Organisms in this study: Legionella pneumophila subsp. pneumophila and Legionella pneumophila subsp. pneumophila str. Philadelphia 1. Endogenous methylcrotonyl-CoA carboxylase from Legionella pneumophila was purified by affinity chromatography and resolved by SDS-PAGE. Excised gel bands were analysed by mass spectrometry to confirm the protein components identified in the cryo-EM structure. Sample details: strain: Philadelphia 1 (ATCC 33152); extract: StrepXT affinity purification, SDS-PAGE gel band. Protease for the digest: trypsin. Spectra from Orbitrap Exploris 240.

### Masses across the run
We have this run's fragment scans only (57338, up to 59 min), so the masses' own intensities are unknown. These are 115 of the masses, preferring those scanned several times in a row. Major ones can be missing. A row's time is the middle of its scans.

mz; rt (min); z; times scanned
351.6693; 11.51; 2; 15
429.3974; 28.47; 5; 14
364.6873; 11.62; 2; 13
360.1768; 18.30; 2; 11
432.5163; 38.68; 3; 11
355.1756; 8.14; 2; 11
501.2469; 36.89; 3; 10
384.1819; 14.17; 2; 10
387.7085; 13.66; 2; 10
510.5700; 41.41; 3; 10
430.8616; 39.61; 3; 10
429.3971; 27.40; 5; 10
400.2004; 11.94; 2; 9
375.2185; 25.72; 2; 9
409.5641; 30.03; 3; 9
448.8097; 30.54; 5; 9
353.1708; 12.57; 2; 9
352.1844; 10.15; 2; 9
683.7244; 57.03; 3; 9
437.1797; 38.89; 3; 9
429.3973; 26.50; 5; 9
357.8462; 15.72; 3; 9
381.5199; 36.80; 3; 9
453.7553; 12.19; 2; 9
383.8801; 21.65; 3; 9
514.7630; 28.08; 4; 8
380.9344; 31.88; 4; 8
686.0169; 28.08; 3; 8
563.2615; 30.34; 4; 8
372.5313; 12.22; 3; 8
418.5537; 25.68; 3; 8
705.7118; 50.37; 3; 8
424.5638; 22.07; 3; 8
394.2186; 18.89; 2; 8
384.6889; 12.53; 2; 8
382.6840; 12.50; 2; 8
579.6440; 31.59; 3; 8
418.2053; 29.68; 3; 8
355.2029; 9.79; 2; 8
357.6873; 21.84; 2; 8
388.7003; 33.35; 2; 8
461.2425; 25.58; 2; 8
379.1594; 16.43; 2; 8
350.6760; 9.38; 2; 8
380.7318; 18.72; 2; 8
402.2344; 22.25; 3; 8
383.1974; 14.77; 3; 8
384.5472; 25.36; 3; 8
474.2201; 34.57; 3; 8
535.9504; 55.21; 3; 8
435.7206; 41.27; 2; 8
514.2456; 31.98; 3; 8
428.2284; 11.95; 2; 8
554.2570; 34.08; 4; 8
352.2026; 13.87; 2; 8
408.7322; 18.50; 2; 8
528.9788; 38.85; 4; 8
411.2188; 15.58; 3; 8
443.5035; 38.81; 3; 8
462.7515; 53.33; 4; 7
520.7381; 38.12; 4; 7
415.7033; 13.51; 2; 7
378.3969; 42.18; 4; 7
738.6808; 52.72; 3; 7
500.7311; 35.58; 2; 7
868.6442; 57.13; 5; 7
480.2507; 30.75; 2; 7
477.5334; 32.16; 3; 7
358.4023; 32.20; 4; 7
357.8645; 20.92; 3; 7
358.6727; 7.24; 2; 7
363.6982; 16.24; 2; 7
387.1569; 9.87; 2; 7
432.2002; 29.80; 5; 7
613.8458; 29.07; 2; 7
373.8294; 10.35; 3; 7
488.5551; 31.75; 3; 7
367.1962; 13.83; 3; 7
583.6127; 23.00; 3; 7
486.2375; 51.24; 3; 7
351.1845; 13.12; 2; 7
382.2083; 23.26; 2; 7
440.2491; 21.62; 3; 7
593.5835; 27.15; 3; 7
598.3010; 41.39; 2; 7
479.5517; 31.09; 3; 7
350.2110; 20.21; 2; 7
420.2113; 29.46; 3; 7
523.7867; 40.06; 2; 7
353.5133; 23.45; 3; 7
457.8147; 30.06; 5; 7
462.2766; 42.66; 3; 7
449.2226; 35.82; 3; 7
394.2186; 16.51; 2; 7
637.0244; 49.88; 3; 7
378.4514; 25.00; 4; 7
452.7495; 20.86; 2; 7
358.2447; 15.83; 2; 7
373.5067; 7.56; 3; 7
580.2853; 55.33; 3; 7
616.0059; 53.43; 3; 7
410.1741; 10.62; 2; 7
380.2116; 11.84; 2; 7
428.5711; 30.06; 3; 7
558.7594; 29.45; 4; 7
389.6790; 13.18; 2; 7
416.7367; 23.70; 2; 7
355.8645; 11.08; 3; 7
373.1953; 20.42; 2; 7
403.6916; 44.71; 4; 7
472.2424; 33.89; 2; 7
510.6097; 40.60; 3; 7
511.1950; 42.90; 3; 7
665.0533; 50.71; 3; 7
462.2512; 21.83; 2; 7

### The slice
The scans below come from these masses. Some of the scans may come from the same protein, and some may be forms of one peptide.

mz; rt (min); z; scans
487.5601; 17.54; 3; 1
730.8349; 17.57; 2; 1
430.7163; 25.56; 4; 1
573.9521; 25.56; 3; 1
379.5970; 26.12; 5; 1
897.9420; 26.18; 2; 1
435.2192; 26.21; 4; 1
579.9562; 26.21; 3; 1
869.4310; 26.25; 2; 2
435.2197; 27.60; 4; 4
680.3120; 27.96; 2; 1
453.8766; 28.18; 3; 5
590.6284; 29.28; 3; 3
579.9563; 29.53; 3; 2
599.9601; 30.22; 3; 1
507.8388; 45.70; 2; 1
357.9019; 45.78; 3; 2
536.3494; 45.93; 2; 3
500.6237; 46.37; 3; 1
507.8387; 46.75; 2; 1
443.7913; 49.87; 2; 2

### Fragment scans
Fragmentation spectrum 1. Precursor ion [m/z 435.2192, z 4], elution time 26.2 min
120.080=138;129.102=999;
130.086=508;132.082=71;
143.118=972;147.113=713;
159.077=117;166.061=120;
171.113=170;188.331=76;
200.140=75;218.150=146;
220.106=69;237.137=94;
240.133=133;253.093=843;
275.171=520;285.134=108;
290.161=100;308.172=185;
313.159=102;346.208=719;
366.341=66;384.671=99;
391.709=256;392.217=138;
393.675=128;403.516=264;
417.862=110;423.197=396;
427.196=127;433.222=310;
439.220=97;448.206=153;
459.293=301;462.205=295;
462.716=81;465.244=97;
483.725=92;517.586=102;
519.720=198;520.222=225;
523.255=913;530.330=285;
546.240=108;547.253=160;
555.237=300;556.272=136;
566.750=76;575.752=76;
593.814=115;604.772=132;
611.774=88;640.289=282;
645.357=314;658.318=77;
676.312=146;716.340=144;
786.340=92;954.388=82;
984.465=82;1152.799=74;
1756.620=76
Peak annotations:
- 147.113: y1
- 218.150: y2
- 275.171: y3
- 346.208: y4
- 459.293: y5
- 530.330: y6
- 645.357: y7
- 391.709: y8 2+
- 465.244: y9 2+
- 593.814: y11 2+
- 439.220: y12 3+
- 523.255: y14 3+
- 556.272: y15 3+
- 171.113: b2
- 308.172: b3
- 423.197: b4
- 547.253: b9 2+
- 604.772: b10 2+
- 403.516: b10 3+
- 640.289: b11 2+
- 427.196: b11 3+
- 129.102: y1-H2O
- 130.086: y1-NH3
- 200.140: y2-H2O
- 290.161: b3-H2O
- 143.118: a2
- 253.093: int. HD
- 285.134: int. FH
- 120.080: Imm-F
Proposed peptide: AVHDEKEFHDALAGAK
Confidence: 99%

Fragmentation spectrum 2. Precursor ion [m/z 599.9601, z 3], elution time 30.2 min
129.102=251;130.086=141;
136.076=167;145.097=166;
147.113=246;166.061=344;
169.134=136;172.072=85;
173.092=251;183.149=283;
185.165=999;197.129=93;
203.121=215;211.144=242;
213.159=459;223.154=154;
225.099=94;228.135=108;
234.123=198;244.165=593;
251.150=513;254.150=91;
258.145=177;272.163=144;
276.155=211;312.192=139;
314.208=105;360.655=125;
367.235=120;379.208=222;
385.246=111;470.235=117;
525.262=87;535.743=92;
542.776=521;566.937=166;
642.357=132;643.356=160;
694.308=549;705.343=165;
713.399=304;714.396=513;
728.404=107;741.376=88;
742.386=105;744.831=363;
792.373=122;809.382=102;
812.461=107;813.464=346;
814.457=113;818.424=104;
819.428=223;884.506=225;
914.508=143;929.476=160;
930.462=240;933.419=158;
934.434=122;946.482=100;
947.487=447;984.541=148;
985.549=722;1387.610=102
Peak annotations:
- 147.113: y1
- 276.155: y2
- 933.419: y8
- 535.743: y9 2+
- 1387.610: y12
- 694.308: y12 2+
- 744.831: y13 2+
- 566.937: y15 3+
- 197.129: b2
- 728.404: b7
- 129.102: y1-H2O
- 130.086: y1-NH3
- 258.145: y2-H2O
- 792.373: y14-H2O 2+
- 169.134: a2
- 136.076: Imm-Y
Proposed peptide: VPLTPGYHGVEQS[+27.9949]EEK
Confidence: 35%
Also possible: other, probability 65%

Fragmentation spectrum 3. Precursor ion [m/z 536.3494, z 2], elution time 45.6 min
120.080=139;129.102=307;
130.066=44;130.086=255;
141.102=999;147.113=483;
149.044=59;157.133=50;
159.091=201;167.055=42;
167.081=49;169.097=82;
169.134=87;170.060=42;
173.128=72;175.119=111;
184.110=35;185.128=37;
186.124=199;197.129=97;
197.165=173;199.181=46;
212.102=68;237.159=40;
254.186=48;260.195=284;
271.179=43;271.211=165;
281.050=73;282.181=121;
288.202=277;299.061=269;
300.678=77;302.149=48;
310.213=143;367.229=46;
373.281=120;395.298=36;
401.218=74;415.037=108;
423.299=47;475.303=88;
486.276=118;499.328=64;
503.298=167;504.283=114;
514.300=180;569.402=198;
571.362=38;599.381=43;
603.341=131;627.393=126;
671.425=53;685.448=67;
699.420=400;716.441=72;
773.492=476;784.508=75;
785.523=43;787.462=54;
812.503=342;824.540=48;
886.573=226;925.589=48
Peak annotations:
- 147.113: y1
- 260.195: y2
- 373.281: y3
- 569.402: y5
- 773.492: y7
- 886.573: y8
- 503.298: b4
- 300.678: b5 2+
- 699.420: b6
- 812.503: b7
- 925.589: b8
- 129.102: y1-H2O
- 130.086: y1-NH3
- 282.181: b2-NH3
- 486.276: b4-NH3
- 271.211: a2
- 475.303: a4
- 671.425: a6
- 784.508: a7
- 169.134: int. PV-CO
- 197.129: int. PV
- 302.149: int. GFP
- 310.213: int. PVL
- 401.218: int. GFPV
- 423.299: int. PVLI
- 120.080: Imm-F
Proposed peptide: K[+57.0215]IGFPVLIK
Confidence: 75%
Also possible: [+57.0215]-KIGFPVLIK, probability 15%
The fragments leave the site open.

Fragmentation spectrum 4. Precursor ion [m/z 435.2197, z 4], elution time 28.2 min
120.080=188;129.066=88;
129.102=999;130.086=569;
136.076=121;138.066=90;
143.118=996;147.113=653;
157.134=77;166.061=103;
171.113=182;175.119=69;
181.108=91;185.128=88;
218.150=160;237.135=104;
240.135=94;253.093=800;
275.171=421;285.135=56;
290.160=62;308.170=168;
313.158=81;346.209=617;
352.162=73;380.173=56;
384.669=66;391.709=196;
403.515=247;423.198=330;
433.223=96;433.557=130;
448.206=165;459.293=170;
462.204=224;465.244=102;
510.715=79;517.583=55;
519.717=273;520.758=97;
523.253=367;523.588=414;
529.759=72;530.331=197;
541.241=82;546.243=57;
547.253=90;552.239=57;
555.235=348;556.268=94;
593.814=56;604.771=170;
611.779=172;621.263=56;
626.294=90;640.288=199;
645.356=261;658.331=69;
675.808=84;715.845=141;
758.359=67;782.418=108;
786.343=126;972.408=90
The same precursor as scan 1, but 2 min later. Recurring here: that scan's y5, y6, y7, y8 2+, y9 2+, y11 2+, y14 3+ and y15 3+.
Peak annotations:
- 147.113: y1
- 218.150: y2
- 275.171: y3
- 346.209: y4
- 459.293: y5
- 530.331: y6
- 645.356: y7
- 782.418: y8
- 391.709: y8 2+
- 465.244: y9 2+
- 529.759: y10 2+
- 593.814: y11 2+
- 658.331: y12 2+
- 715.845: y13 2+
- 523.253: y14 3+
- 556.268: y15 3+
- 171.113: b2
- 308.170: b3
- 423.198: b4
- 552.239: b5
- 547.253: b9 2+
- 604.771: b10 2+
- 403.515: b10 3+
- 640.288: b11 2+
- 129.102: y1-H2O
- 130.086: y1-NH3
- 520.758: y10-H2O 2+
- 290.160: b3-H2O
- 143.118: a2
- 129.066: int. AG
- 157.134: int. AL-CO
- 185.128: int. AL
- 237.135: int. VH
- 253.093: int. HD
- 285.135: int. FH
- 352.162: int. VHD
- 120.080: Imm-F
- 523.588: y14 3+ isotope
Proposed peptide: AVHDEKEFHDALAGAK
Confidence: 99%

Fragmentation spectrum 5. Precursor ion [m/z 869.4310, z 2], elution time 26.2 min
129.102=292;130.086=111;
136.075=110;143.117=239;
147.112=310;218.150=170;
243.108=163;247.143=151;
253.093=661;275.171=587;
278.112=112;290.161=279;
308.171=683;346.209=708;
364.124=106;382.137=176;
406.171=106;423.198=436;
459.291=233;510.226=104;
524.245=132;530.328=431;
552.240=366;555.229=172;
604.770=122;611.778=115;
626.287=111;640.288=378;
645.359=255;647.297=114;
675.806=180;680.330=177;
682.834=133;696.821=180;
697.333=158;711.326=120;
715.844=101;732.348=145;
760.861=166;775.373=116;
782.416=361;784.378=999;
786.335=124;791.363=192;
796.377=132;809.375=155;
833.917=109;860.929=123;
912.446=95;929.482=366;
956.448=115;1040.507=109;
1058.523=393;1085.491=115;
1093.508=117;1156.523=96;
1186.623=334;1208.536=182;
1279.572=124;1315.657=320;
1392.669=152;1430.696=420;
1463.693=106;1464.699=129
The same neutral mass as scan 1, in a different charge state and at about the same time. The peaks in common include scan 1's b11 2+, y1, y2, y3, y4, y5, y6 and y7.
Peak annotations:
- 147.112: y1
- 218.150: y2
- 275.171: y3
- 346.209: y4
- 459.291: y5
- 530.328: y6
- 645.359: y7
- 782.416: y8
- 929.482: y9
- 1058.523: y10
- 1186.623: y11
- 1315.657: y12
- 1430.696: y13
- 715.844: y13 2+
- 784.378: y14 2+
- 833.917: y15 2+
- 308.171: b3
- 423.198: b4
- 552.240: b5
- 680.330: b6
- 809.375: b7
- 956.448: b8
- 1093.508: b9
- 1208.536: b10
- 604.770: b10 2+
- 1279.572: b11
- 640.288: b11 2+
- 1392.669: b12
- 696.821: b12 2+
- 1463.693: b13
- 732.348: b13 2+
- 760.861: b14 2+
- 796.377: b15 2+
- 129.102: y1-H2O
- 130.086: y1-NH3
- 912.446: y9-NH3
- 1040.507: y10-H2O
- 775.373: y14-H2O 2+
- 290.161: b3-H2O
- 791.363: b7-H2O
- 143.117: a2
- 524.245: a5
- 860.929: parent-NH3 2+
- 253.093: int. HD
- 364.124: int. HDE-H2O
- 382.137: int. HDE
- 1464.699: b13 isotope
Proposed peptide: AVHDEKEFHDALAGAK
Confidence: 99%

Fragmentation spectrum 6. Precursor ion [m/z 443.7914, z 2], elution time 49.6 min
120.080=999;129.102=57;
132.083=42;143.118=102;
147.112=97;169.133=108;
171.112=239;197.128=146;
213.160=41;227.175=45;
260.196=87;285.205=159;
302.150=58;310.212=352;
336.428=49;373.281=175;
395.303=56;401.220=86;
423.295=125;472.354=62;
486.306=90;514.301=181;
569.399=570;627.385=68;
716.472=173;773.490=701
Peak annotations:
- 147.112: y1
- 260.196: y2
- 373.281: y3
- 472.354: y4
- 569.399: y5
- 285.205: y5 2+
- 716.472: y6
- 773.490: y7
- 171.112: b2
- 514.301: b5
- 627.385: b6
- 129.102: y1-H2O
- 143.118: a2
- 486.306: a5
- 169.133: int. PV-CO
- 197.128: int. PV
- 213.160: int. VL
- 227.175: int. LI
- 302.150: int. GFP
- 310.212: int. PVL
- 401.220: int. GFPV
- 423.295: int. PVLI
- 120.080: Imm-F
Proposed peptide: IGFPVLIK
Confidence: 99%

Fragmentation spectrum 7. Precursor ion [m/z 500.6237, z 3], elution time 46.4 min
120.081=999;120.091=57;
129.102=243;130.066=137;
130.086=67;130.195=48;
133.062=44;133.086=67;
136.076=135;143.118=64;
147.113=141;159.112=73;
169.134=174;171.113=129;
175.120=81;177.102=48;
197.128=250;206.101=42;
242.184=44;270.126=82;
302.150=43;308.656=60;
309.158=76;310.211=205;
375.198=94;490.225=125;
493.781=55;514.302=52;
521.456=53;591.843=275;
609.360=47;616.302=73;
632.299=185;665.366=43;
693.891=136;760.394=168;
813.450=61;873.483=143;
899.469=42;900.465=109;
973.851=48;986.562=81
Against scan 6, the neutral mass is about 613.28 Da heavier. Shared peaks include that scan's b2, b5 and y1. Moved by the same mass: scan 6's y2 to 873.483 (y10 here), y3 to 986.562 (y11 here).
Peak annotations:
- 147.113: y1
- 375.198: y5
- 490.225: y6
- 632.299: y8
- 760.394: y9
- 873.483: y10
- 986.562: y11
- 493.781: y11 2+
- 693.891: y15 2+
- 171.113: b2
- 514.302: b5
- 591.843: b12 2+
- 129.102: y1-H2O
- 130.086: y1-NH3
- 143.118: a2
- 169.134: int. PV-CO
- 197.128: int. PV
- 242.184: int. IK
- 302.150: int. GFP
- 310.211: int. PVL
- 120.081: Imm-F
Proposed peptide: IGFPVLIKAAN[+0.9840]GGGGK
Confidence: 98%

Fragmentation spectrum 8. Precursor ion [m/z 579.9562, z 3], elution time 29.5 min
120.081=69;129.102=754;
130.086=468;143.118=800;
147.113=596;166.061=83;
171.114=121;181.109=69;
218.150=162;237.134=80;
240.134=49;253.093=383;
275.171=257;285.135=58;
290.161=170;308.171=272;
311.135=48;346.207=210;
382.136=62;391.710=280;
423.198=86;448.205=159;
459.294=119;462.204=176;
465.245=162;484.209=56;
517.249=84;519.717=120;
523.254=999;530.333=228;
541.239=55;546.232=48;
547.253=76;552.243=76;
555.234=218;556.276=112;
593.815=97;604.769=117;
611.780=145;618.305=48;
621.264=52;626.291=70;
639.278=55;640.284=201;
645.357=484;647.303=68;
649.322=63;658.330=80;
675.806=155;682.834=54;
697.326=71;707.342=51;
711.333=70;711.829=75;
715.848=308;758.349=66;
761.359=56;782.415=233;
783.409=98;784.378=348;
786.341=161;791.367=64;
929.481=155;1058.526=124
The same neutral mass as scan 5, at another charge, but 3 min later. Shared peaks include scan 5's y5, y6, y7, y8, y9, y10, y13 2+ and y14 2+.
Peak annotations:
- 147.113: y1
- 218.150: y2
- 275.171: y3
- 346.207: y4
- 459.294: y5
- 530.333: y6
- 645.357: y7
- 782.415: y8
- 391.710: y8 2+
- 929.481: y9
- 465.245: y9 2+
- 1058.526: y10
- 593.815: y11 2+
- 658.330: y12 2+
- 715.848: y13 2+
- 784.378: y14 2+
- 523.254: y14 3+
- 556.276: y15 3+
- 171.114: b2
- 308.171: b3
- 423.198: b4
- 552.243: b5
- 547.253: b9 2+
- 604.769: b10 2+
- 640.284: b11 2+
- 129.102: y1-H2O
- 130.086: y1-NH3
- 649.322: y12-H2O 2+
- 707.342: y13-NH3 2+
- 290.161: b3-H2O
- 791.367: b7-H2O
- 143.118: a2
- 237.134: int. VH
- 253.093: int. HD
- 285.135: int. FH
- 382.136: int. HDE
- 120.081: Imm-F
Proposed peptide: AVHDEKEFHDALAGAK
Confidence: 99%

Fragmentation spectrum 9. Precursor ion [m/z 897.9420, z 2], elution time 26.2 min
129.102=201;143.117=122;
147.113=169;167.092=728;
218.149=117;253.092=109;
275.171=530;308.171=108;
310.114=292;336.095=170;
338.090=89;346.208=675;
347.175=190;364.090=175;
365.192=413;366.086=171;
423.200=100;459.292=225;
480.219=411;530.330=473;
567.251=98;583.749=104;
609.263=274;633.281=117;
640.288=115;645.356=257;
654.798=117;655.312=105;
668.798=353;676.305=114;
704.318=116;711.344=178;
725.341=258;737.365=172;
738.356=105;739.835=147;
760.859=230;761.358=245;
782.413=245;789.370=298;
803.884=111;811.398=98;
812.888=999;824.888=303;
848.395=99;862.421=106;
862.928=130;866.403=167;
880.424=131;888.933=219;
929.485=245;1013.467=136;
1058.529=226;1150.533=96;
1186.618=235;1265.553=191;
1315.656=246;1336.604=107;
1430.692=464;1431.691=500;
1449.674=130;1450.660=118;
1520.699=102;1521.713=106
Against scan 4, this peptide measures about 57.02 Da heavier. The peaks in common include scan 4's y1, y2, y3, y4, y5, y6, y7 and y8. Moved by the same mass, divided by the ion's charge: scan 4's b3 to 365.192, b4 to 480.219, b5 to 609.263, b10 2+ to 633.281, b11 2+ to 668.798.
Peak annotations:
- 147.113: y1
- 218.149: y2
- 275.171: y3
- 346.208: y4
- 459.292: y5
- 530.330: y6
- 645.356: y7
- 782.413: y8
- 929.485: y9
- 1058.529: y10
- 1186.618: y11
- 1315.656: y12
- 1430.692: y13
- 812.888: y14 2+
- 862.421: y15 2+
- 365.192: b3
- 480.219: b4
- 609.263: b5
- 866.403: b7
- 1013.467: b8
- 1150.533: b9
- 1265.553: b10
- 633.281: b10 2+
- 668.798: b11 2+
- 1449.674: b12
- 725.341: b12 2+
- 1520.699: b13
- 760.859: b13 2+
- 789.370: b14 2+
- 824.888: b15 2+
- 129.102: y1-H2O
- 803.884: y14-H2O 2+
- 848.395: b7-H2O
- 567.251: b9-NH3 2+
- 143.117: a2
- 888.933: parent-H2O 2+
- 253.092: int. HD
- 310.114: int. H[+57.0215]D
- 761.358: b13 2+ isotope
- 862.928: y15 2+ isotope
- 1431.691: y13 isotope
- 1521.713: b13 isotope
Proposed peptide: AVH[+57.0215]DEKEFHDALAGAK
Confidence: 75%
Also possible: other, probability 25%

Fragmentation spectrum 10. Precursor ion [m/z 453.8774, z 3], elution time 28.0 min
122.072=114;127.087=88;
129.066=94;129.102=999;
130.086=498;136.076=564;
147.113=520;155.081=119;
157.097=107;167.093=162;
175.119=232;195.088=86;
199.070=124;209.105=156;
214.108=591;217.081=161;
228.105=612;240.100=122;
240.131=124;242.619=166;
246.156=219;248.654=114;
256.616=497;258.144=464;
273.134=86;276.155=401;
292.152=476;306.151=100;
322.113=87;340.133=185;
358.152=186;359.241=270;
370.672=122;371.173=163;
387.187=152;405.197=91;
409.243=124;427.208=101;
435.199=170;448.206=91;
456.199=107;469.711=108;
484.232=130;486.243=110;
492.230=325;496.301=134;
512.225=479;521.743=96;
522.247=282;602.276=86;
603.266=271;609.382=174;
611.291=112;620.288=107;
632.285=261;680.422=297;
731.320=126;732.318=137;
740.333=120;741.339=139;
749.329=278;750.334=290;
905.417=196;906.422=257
Peak annotations:
- 147.113: y1
- 276.155: y2
- 405.197: y3
- 492.230: y4
- 620.288: y5
- 749.329: y6
- 905.417: y8
- 521.743: y9 2+
- 155.081: b2
- 228.105: b4 2+
- 512.225: b5
- 256.616: b5 2+
- 611.291: b6
- 306.151: b6 2+
- 740.333: b7
- 370.672: b7 2+
- 129.102: y1-H2O
- 130.086: y1-NH3
- 258.144: y2-H2O
- 387.187: y3-H2O
- 602.276: y5-H2O
- 731.320: y6-H2O
- 127.087: a2
- 484.232: a5
- 448.206: parent-NH3 3+
- 157.097: int. GV
- 167.093: int. HG-CO
- 195.088: int. HG
- 199.070: int. SE-H2O
- 217.081: int. SE
- 358.152: int. GYH
- 136.076: Imm-Y
Proposed peptide: PGYHGVEQSEEK
Confidence: 99%

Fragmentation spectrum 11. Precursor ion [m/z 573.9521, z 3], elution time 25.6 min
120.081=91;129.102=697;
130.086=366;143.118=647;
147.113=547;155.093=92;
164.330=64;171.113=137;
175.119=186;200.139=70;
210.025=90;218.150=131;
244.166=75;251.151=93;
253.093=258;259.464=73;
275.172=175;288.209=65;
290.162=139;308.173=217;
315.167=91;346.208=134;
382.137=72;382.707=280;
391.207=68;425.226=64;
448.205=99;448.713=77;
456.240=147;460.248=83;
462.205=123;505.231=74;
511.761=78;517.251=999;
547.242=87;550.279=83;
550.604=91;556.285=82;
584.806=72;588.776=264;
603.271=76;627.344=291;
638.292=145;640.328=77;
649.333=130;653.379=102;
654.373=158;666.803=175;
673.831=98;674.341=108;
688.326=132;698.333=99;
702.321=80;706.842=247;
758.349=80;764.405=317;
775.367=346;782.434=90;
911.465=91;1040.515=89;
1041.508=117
Compared with scan 8, the neutral mass is about 18.01 Da lighter. Shared peaks include that scan's b2, b3, y1, y2, y3 and y4. Shifted by that mass, divided by the ion's charge: that scan's y7 to 627.344, y8 to 764.405, y8 2+ to 382.707, y9 to 911.465, y9 2+ to 456.240.
Peak annotations:
- 147.113: y1
- 218.150: y2
- 275.172: y3
- 346.208: y4
- 627.344: y7
- 764.405: y8
- 382.707: y8 2+
- 911.465: y9
- 456.240: y9 2+
- 1040.515: y10
- 584.806: y11 2+
- 649.333: y12 2+
- 706.842: y13 2+
- 775.367: y14 2+
- 517.251: y14 3+
- 171.113: b2
- 308.173: b3
- 129.102: y1-H2O
- 130.086: y1-NH3
- 200.139: y2-H2O
- 511.761: y10-H2O 2+
- 640.328: y12-H2O 2+
- 698.333: y13-NH3 2+
- 290.162: b3-H2O
- 143.118: a2
- 253.093: int. HD
- 382.137: int. HDE
- 120.081: Imm-F
Proposed peptide: AVHDEKEFHD[-18.0106]ALAGAK
Confidence: 85%
Also possible: other, probability 15%

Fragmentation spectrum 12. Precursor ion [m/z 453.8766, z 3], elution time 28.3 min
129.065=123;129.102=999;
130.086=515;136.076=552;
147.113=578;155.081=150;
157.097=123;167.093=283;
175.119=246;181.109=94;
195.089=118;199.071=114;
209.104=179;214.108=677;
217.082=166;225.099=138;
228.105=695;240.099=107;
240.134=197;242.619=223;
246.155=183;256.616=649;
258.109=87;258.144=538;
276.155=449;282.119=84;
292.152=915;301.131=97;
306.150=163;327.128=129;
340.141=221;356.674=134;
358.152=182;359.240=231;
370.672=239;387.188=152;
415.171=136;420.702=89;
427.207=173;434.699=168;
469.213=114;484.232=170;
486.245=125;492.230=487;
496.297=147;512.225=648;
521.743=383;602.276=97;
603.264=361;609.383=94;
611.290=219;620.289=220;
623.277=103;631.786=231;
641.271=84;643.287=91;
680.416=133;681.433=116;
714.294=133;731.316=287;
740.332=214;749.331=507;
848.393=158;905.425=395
Same precursor as scan 10 and at about the same time. Recurring here: that scan's b7 2+, y1, y2, y4, y5, y6, y8 and y9 2+.
Peak annotations:
- 147.113: y1
- 276.155: y2
- 492.230: y4
- 620.289: y5
- 749.331: y6
- 848.393: y7
- 905.425: y8
- 521.743: y9 2+
- 631.786: y11 2+
- 155.081: b2
- 228.105: b4 2+
- 512.225: b5
- 256.616: b5 2+
- 611.290: b6
- 306.150: b6 2+
- 740.332: b7
- 370.672: b7 2+
- 434.699: b8 2+
- 129.102: y1-H2O
- 130.086: y1-NH3
- 258.144: y2-H2O
- 387.188: y3-H2O
- 602.276: y5-H2O
- 731.316: y6-H2O
- 623.277: y11-NH3 2+
- 469.213: b9-H2O 2+
- 484.232: a5
- 157.097: int. GV
- 167.093: int. HG-CO
- 195.089: int. HG
- 199.071: int. SE-H2O
- 217.082: int. SE
- 240.099: int. EQ-H2O
- 258.109: int. EQ
- 301.131: int. YH
- 358.152: int. GYH
- 415.171: int. GYHG
- 136.076: Imm-Y
Proposed peptide: PGYHGVEQSEEK
Confidence: 99%

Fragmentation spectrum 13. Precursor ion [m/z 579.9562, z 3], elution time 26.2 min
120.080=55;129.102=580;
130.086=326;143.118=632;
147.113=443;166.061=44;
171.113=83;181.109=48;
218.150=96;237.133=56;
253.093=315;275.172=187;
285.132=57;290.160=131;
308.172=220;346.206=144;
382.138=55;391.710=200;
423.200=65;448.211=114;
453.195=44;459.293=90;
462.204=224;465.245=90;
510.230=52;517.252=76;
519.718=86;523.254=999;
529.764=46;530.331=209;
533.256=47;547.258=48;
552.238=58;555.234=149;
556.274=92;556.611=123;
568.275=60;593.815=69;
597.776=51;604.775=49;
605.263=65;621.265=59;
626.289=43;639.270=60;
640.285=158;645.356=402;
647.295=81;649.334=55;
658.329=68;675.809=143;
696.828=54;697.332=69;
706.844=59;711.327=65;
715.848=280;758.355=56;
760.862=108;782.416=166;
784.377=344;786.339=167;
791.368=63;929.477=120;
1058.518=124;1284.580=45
The same precursor as scan 8, but 3 min earlier. Recurring here: that scan's y9 2+, y10, y11 2+, y12 2+, y13 2+, y14 2+, y14 3+ and y15 3+.
Peak annotations:
- 147.113: y1
- 218.150: y2
- 275.172: y3
- 346.206: y4
- 459.293: y5
- 530.331: y6
- 645.356: y7
- 782.416: y8
- 391.710: y8 2+
- 929.477: y9
- 465.245: y9 2+
- 1058.518: y10
- 529.764: y10 2+
- 593.815: y11 2+
- 658.329: y12 2+
- 715.848: y13 2+
- 784.377: y14 2+
- 523.254: y14 3+
- 556.274: y15 3+
- 171.113: b2
- 308.172: b3
- 423.200: b4
- 552.238: b5
- 547.258: b9 2+
- 604.775: b10 2+
- 640.285: b11 2+
- 696.828: b12 2+
- 760.862: b14 2+
- 129.102: y1-H2O
- 130.086: y1-NH3
- 649.334: y12-H2O 2+
- 706.844: y13-H2O 2+
- 290.160: b3-H2O
- 791.368: b7-H2O
- 143.118: a2
- 237.133: int. VH
- 253.093: int. HD
- 285.132: int. FH
- 382.138: int. HDE
- 510.230: int. HDEK
- 120.080: Imm-F
- 556.611: y15 3+ isotope
- 697.332: b12 2+ isotope
Proposed peptide: AVHDEKEFHDALAGAK
Confidence: 99%

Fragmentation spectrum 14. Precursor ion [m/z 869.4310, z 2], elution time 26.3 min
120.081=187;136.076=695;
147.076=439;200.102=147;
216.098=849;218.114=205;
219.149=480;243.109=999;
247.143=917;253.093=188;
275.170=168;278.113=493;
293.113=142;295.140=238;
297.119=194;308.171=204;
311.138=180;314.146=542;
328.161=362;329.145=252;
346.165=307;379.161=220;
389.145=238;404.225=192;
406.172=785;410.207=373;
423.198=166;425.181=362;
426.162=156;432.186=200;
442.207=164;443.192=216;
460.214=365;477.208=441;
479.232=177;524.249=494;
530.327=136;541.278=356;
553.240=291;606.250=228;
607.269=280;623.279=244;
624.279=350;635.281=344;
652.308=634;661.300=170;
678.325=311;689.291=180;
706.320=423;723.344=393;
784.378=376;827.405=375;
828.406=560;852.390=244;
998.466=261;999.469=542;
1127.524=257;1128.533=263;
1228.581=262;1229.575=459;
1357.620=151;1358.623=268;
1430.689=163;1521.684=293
Same precursor as scan 5 and at about the same time. Shared peaks include that scan's b3, b4, y3, y6, y13 and y14 2+.
Peak annotations:
- 275.170: y3
- 530.327: y6
- 1430.689: y13
- 784.378: y14 2+
- 308.171: b3
- 423.198: b4
- 723.344: b13-H2O 2+
- 120.081: Imm-F
Proposed peptide: AVHDEKEFHDALAGAK
Confidence: 90%
Likely also present: SQYETQGNPYYASAR (2+), giving b2 216.098, b3 379.161, y4 404.225, y7 827.405, y9 998.466

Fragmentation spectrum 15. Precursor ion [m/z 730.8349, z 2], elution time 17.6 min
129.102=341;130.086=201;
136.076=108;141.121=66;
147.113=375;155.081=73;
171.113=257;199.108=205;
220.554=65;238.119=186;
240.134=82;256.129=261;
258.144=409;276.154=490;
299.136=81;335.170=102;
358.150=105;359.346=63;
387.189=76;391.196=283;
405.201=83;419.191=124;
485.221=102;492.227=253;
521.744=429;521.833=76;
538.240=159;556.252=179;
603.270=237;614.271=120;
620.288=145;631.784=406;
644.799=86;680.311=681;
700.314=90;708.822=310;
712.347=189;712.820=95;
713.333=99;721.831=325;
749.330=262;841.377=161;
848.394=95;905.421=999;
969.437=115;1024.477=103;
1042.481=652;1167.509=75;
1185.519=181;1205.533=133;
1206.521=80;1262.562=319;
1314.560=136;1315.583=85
Relative to scan 10, the neutral mass is about 101.04 Da heavier. Recurring here: scan 10's y1, y2, y3, y4, y5, y6, y8 and y9 2+. Shifted by that mass: scan 10's b2 to 256.129 (b3 here), b6 to 712.347 (b7 here), b7 to 841.377 (b8 here).
Peak annotations:
- 147.113: y1
- 276.154: y2
- 405.201: y3
- 492.227: y4
- 620.288: y5
- 749.330: y6
- 848.394: y7
- 905.421: y8
- 1042.481: y9
- 521.744: y9 2+
- 1205.533: y10
- 603.270: y10 2+
- 1262.562: y11
- 631.784: y11 2+
- 680.311: y12 2+
- 199.108: b2
- 256.129: b3
- 419.191: b4
- 556.252: b5
- 712.347: b7
- 841.377: b8
- 969.437: b9
- 485.221: b9 2+
- 1185.519: b11
- 1314.560: b12
- 129.102: y1-H2O
- 130.086: y1-NH3
- 258.144: y2-H2O
- 387.189: y3-H2O
- 1024.477: y9-H2O
- 238.119: b3-H2O
- 538.240: b5-H2O
- 1167.509: b11-H2O
- 171.113: a2
- 391.196: a4
- 721.831: parent-H2O 2+
- 155.081: int. PG
- 358.150: int. GYH
- 136.076: Imm-Y
Proposed peptide: TPGYHGVEQSEEK
Confidence: 99%

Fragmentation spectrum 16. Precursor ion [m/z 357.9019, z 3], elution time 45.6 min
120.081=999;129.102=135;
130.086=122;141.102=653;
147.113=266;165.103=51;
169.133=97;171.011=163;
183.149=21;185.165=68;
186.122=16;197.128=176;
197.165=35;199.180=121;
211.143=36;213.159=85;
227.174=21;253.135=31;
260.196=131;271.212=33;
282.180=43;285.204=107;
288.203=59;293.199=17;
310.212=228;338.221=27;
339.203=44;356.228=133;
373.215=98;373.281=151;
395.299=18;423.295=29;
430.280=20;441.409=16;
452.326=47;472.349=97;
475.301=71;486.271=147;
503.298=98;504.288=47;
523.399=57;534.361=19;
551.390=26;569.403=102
Relative to scan 6, the neutral mass is about 185.12 Da heavier. The peaks in common include that scan's y1, y2, y3, y4, y5 and y5 2+. Shifted by that mass: that scan's b2 to 356.228 (b3 here).
Peak annotations:
- 147.113: y1
- 260.196: y2
- 373.281: y3
- 472.349: y4
- 569.403: y5
- 285.204: y5 2+
- 186.122: b1
- 356.228: b3
- 503.298: b4
- 129.102: y1-H2O
- 130.086: y1-NH3
- 282.180: b2-NH3
- 141.102: b2-H2O 2+
- 338.221: b3-H2O
- 339.203: b3-NH3
- 486.271: b4-NH3
- 271.212: a2
- 475.301: a4
- 169.133: int. PV-CO
- 185.165: int. VL-CO
- 197.128: int. PV
- 199.180: int. LI-CO
- 213.159: int. VL
- 227.174: int. LI
- 310.212: int. PVL
- 423.295: int. PVLI
- 120.081: Imm-F
Proposed peptide: [+57.0215]-KIGFPVLIK
Confidence: 70%
Also possible: K[+57.0215]IGFPVLIK, probability 20%
The fragments leave the site open.

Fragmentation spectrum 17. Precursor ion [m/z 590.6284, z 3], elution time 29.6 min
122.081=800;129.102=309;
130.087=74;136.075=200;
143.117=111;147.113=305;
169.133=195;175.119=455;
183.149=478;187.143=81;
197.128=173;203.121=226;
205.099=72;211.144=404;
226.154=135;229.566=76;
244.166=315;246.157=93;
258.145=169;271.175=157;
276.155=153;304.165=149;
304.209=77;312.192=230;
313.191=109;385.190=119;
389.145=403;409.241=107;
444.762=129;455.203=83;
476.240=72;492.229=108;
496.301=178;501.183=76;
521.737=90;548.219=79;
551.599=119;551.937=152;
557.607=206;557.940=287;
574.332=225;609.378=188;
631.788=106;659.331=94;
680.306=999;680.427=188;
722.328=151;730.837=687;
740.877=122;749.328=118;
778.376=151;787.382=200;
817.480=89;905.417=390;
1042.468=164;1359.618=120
Against scan 15, the neutral mass is about 309.21 Da heavier. The peaks in common include that scan's y2, y4, y6, y8, y9, y9 2+, y11 2+ and y12 2+.
Peak annotations:
- 147.113: y1
- 276.155: y2
- 492.229: y4
- 749.328: y6
- 905.417: y8
- 1042.468: y9
- 521.737: y9 2+
- 631.788: y11 2+
- 1359.618: y12
- 680.306: y12 2+
- 730.837: y13 2+
- 787.382: y14 2+
- 557.607: y15 3+
- 197.128: b2
- 129.102: y1-H2O
- 130.087: y1-NH3
- 258.145: y2-H2O
- 722.328: y13-NH3 2+
- 778.376: y14-H2O 2+
- 169.133: a2
- 312.192: int. PLT
- 409.241: int. PLTP
- 455.203: int. PGYH
- 136.075: Imm-Y
- 557.940: y15 3+ isotope
Proposed peptide: VPLTPGYHGVEQSEEK
Confidence: 99%

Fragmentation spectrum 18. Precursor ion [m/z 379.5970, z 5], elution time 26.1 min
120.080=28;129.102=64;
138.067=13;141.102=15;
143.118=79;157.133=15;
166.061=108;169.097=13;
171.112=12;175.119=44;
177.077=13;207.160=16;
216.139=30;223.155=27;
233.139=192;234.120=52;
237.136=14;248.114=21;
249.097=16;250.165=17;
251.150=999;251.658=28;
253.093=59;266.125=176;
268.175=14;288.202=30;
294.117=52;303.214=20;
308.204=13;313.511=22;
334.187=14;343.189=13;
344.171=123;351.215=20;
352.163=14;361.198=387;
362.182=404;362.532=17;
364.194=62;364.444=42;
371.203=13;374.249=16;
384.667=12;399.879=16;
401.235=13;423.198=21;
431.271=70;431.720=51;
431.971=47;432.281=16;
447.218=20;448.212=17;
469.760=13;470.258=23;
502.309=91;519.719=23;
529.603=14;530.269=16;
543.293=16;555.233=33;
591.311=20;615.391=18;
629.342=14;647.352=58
Compared with scan 4, the neutral mass is about 156.10 Da heavier. Shared peaks include scan 4's b2 and b4. Shifted by that mass: scan 4's y1 to 303.214 (y2 here), y2 to 374.249 (y3 here), y3 to 431.271 (y4 here), y4 to 502.309 (y5 here), y5 to 615.391 (y6 here).
Peak annotations:
- 175.119: y1
- 303.214: y2
- 374.249: y3
- 431.271: y4
- 216.139: y4 2+
- 502.309: y5
- 251.658: y5 2+
- 615.391: y6
- 308.204: y6 2+
- 401.235: y8 2+
- 469.760: y9 2+
- 313.511: y9 3+
- 543.293: y10 2+
- 362.532: y10 3+
- 529.603: y14 3+
- 171.112: b2
- 423.198: b4
- 143.118: a2
- 120.080: Imm-F
Proposed peptide: AVHDEKEFHDALAGAKR
Confidence: 90%

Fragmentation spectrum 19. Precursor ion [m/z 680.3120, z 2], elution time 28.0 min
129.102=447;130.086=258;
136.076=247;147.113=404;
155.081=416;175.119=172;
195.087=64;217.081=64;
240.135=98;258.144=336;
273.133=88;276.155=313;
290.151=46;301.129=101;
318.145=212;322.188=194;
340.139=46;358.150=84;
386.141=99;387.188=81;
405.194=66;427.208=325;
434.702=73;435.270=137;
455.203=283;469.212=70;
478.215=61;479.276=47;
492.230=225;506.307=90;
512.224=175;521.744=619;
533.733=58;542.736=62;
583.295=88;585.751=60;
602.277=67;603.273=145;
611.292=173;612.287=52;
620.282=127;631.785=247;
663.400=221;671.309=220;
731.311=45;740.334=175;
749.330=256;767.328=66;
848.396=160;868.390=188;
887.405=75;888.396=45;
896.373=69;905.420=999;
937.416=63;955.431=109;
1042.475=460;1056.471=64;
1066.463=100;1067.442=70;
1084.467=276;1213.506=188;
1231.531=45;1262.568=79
Same neutral mass as scan 10, at another charge and at about the same time. Shared peaks include that scan's y1, y2, y3, y4, y5, y6, y8 and y9 2+.
Peak annotations:
- 147.113: y1
- 276.155: y2
- 405.194: y3
- 492.230: y4
- 620.282: y5
- 749.330: y6
- 848.396: y7
- 905.420: y8
- 1042.475: y9
- 521.744: y9 2+
- 603.273: y10 2+
- 1262.568: y11
- 631.785: y11 2+
- 155.081: b2
- 318.145: b3
- 455.203: b4
- 512.224: b5
- 611.292: b6
- 740.334: b7
- 868.390: b8
- 434.702: b8 2+
- 955.431: b9
- 478.215: b9 2+
- 1084.467: b10
- 542.736: b10 2+
- 1213.506: b11
- 129.102: y1-H2O
- 130.086: y1-NH3
- 258.144: y2-H2O
- 387.188: y3-H2O
- 602.277: y5-H2O
- 731.311: y6-H2O
- 887.405: y8-H2O
- 888.396: y8-NH3
- 937.416: b9-H2O
- 469.212: b9-H2O 2+
- 1066.463: b10-H2O
- 1067.442: b10-NH3
- 533.733: b10-H2O 2+
- 290.151: a3
- 427.208: a4
- 583.295: a6
- 1056.471: a10
- 671.309: parent-H2O 2+
- 195.087: int. HG
- 217.081: int. SE
- 273.133: int. YH-CO
- 301.129: int. YH
- 358.150: int. GYH
- 136.076: Imm-Y
Proposed peptide: PGYHGVEQSEEK
Confidence: 99%

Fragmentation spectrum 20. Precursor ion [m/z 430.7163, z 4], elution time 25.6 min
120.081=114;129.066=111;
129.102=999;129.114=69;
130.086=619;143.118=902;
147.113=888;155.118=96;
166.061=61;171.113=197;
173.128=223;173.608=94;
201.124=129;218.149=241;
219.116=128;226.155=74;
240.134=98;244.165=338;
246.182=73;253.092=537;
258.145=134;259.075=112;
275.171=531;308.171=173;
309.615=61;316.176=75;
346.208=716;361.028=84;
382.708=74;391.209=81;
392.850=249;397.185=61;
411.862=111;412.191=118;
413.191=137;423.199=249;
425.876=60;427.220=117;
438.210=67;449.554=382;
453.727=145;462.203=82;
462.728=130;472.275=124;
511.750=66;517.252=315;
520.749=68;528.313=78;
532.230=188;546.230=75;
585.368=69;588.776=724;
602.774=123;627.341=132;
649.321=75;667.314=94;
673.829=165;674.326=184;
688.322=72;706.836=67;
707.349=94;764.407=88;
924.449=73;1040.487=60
The same neutral mass as scan 11, at another charge and at about the same time. The peaks in common include that scan's y3, y4, y7, y8, y8 2+, y12 2+, y13 2+ and y14 3+.
Peak annotations:
- 147.113: y1
- 218.149: y2
- 275.171: y3
- 346.208: y4
- 173.608: y4 2+
- 627.341: y7
- 764.407: y8
- 382.708: y8 2+
- 649.321: y12 2+
- 706.836: y13 2+
- 517.252: y14 3+
- 171.113: b2
- 308.171: b3
- 423.199: b4
- 129.102: y1-H2O
- 130.086: y1-NH3
- 201.124: y2-NH3
- 258.145: y3-NH3
- 511.750: y10-H2O 2+
- 143.118: a2
- 129.066: int. AG
- 253.092: int. HD
- 120.081: Imm-F
Proposed peptide: AVHDEKEFHD[-18.0106]ALAGAK
Confidence: 85%
Also possible: other, probability 15%

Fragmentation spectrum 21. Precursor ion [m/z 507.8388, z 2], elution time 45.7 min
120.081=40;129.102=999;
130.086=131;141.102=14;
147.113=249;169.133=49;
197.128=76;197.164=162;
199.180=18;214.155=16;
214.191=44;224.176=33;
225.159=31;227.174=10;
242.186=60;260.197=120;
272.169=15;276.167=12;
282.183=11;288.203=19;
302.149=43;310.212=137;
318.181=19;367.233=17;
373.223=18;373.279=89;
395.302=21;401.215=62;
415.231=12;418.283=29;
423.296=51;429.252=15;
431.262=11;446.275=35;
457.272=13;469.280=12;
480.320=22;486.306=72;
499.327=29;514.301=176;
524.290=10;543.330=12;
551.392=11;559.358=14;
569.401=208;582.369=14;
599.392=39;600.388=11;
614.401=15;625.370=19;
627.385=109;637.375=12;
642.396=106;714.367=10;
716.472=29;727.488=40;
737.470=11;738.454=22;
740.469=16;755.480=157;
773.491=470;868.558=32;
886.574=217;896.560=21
Against scan 6, this peptide measures about 128.09 Da heavier. Shared peaks include scan 6's y1, y2, y3, y5, y6 and y7. Moved by the same mass: that scan's b5 to 642.396 (b6 here), b6 to 755.480 (b7 here).
Peak annotations:
- 147.113: y1
- 260.197: y2
- 373.279: y3
- 569.401: y5
- 716.472: y6
- 773.491: y7
- 886.574: y8
- 242.186: b2
- 446.275: b4
- 543.330: b5
- 272.169: b5 2+
- 642.396: b6
- 755.480: b7
- 868.558: b8
- 129.102: y1-H2O
- 130.086: y1-NH3
- 224.176: b2-H2O
- 225.159: b2-NH3
- 282.183: b3-NH3
- 429.252: b4-NH3
- 625.370: b6-NH3
- 737.470: b7-H2O
- 738.454: b7-NH3
- 214.191: a2
- 418.283: a4
- 614.401: a6
- 727.488: a7
- 499.327: parent-NH3 2+
- 169.133: int. PV-CO
- 197.128: int. PV
- 199.180: int. LI-CO
- 227.174: int. LI
- 302.149: int. GFP
- 310.212: int. PVL
- 318.181: int. IGF
- 401.215: int. GFPV
- 415.231: int. IGFP
- 423.296: int. PVLI
- 120.081: Imm-F
Proposed peptide: KIGFPVLIK
Confidence: 99%

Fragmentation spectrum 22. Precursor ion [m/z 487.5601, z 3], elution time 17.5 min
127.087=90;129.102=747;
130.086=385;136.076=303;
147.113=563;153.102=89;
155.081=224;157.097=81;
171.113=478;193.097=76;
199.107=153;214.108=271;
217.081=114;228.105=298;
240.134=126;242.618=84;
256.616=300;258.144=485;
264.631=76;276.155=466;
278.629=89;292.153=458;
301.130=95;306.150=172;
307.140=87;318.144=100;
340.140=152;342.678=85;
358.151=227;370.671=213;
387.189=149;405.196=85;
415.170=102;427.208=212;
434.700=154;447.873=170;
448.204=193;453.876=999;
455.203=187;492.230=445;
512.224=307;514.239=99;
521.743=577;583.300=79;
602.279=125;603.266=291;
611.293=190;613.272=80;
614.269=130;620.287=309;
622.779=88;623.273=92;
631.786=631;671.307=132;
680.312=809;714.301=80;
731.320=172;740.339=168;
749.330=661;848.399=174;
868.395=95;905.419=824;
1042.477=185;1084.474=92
The same neutral mass as scan 15, at another charge and at about the same time. Shared peaks include that scan's y5, y6, y7, y8, y9, y9 2+, y11 2+ and y12 2+.
Peak annotations:
- 147.113: y1
- 276.155: y2
- 405.196: y3
- 492.230: y4
- 620.287: y5
- 749.330: y6
- 848.399: y7
- 905.419: y8
- 1042.477: y9
- 521.743: y9 2+
- 631.786: y11 2+
- 680.312: y12 2+
- 453.876: y12 3+
- 199.107: b2
- 278.629: b5 2+
- 613.272: b6
- 307.140: b6 2+
- 129.102: y1-H2O
- 130.086: y1-NH3
- 258.144: y2-H2O
- 387.189: y3-H2O
- 602.279: y5-H2O
- 731.320: y6-H2O
- 622.779: y11-H2O 2+
- 623.273: y11-NH3 2+
- 671.307: y12-H2O 2+
- 171.113: a2
- 127.087: int. PG-CO
- 155.081: int. PG
- 157.097: int. GV
- 217.081: int. SE
- 301.130: int. YH
- 318.144: int. PGY
- 358.151: int. GYH
- 415.170: int. GYHG
- 455.203: int. PGYH
- 512.224: int. PGYHG
- 611.293: int. PGYHGV
- 136.076: Imm-Y
Proposed peptide: TPGYHGVEQSEEK
Confidence: 99%

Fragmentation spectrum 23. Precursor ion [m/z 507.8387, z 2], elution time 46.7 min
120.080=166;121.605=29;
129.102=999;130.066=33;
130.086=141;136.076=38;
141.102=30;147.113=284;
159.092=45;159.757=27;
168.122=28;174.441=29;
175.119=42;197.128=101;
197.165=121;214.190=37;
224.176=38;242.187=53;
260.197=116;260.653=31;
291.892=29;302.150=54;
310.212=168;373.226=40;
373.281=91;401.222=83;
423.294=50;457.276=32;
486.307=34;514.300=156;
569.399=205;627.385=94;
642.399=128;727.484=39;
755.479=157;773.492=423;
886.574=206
The same precursor as scan 21. The peaks in common include scan 21's b6, b7, y1, y2, y3, y5, y7 and y8.
Peak annotations:
- 147.113: y1
- 260.197: y2
- 373.281: y3
- 569.399: y5
- 773.492: y7
- 886.574: y8
- 242.187: b2
- 642.399: b6
- 755.479: b7
- 129.102: y1-H2O
- 130.086: y1-NH3
- 224.176: b2-H2O
- 214.190: a2
- 727.484: a7
- 197.128: int. PV
- 302.150: int. GFP
- 310.212: int. PVL
- 423.294: int. PVLI
- 120.080: Imm-F
Proposed peptide: KIGFPVLIK
Confidence: 99%

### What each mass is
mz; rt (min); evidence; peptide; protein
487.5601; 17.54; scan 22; TPGYHGVEQSEEK; Biotin carboxylase (Q5ZUG9)
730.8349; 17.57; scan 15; TPGYHGVEQSEEK; Biotin carboxylase (Q5ZUG9)
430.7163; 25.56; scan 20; AVHDEKEFHD[-18.0106]ALAGAK; Biotin carboxylase (Q5ZUG9)
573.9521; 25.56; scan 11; AVHDEKEFHD[-18.0106]ALAGAK; Biotin carboxylase (Q5ZUG9)
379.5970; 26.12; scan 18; AVHDEKEFHDALAGAKR; Biotin carboxylase (Q5ZUG9)
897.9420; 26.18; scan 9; AVH[+57.0215]DEKEFHDALAGAK (uncertain); Biotin carboxylase (Q5ZUG9), if the peptide is right
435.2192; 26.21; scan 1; AVHDEKEFHDALAGAK; Biotin carboxylase (Q5ZUG9)
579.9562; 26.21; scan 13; AVHDEKEFHDALAGAK; Biotin carboxylase (Q5ZUG9)
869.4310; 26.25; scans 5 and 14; AVHDEKEFHDALAGAK; Biotin carboxylase (Q5ZUG9)
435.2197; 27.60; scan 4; AVHDEKEFHDALAGAK; Biotin carboxylase (Q5ZUG9)
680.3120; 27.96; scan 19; PGYHGVEQSEEK; Biotin carboxylase (Q5ZUG9)
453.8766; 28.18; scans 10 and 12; PGYHGVEQSEEK; Biotin carboxylase (Q5ZUG9)
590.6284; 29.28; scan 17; VPLTPGYHGVEQSEEK; Biotin carboxylase (Q5ZUG9)
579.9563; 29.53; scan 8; AVHDEKEFHDALAGAK; Biotin carboxylase (Q5ZUG9)
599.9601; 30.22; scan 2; VPLTPGYHGVEQS[+27.9949]EEK (only a guess); Biotin carboxylase (Q5ZUG9), if the peptide is right
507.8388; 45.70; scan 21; KIGFPVLIK; Biotin carboxylase (Q5ZUG9)
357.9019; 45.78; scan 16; [+57.0215]-KIGFPVLIK (site uncertain); Biotin carboxylase (Q5ZUG9)
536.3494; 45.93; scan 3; K[+57.0215]IGFPVLIK (site uncertain); Biotin carboxylase (Q5ZUG9)
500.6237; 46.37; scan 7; IGFPVLIKAAN[+0.9840]GGGGK; Biotin carboxylase (Q5ZUG9)
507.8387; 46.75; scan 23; KIGFPVLIK; Biotin carboxylase (Q5ZUG9)
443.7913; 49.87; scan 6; IGFPVLIK; Biotin carboxylase (Q5ZUG9)

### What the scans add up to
- Scans 1, 3, 4, 5, 6, 7, 8, 10, 11, 12, 13, 14, 15, 16, 17, 18, 19, 20, 21, 22 and 23: 8 peptides of Biotin carboxylase (lpg1829, Q5ZUG9). These scans cover residues 151-166, 173-189 and 193-209 of its 677 residues. Scans 2 and 9 may belong here too.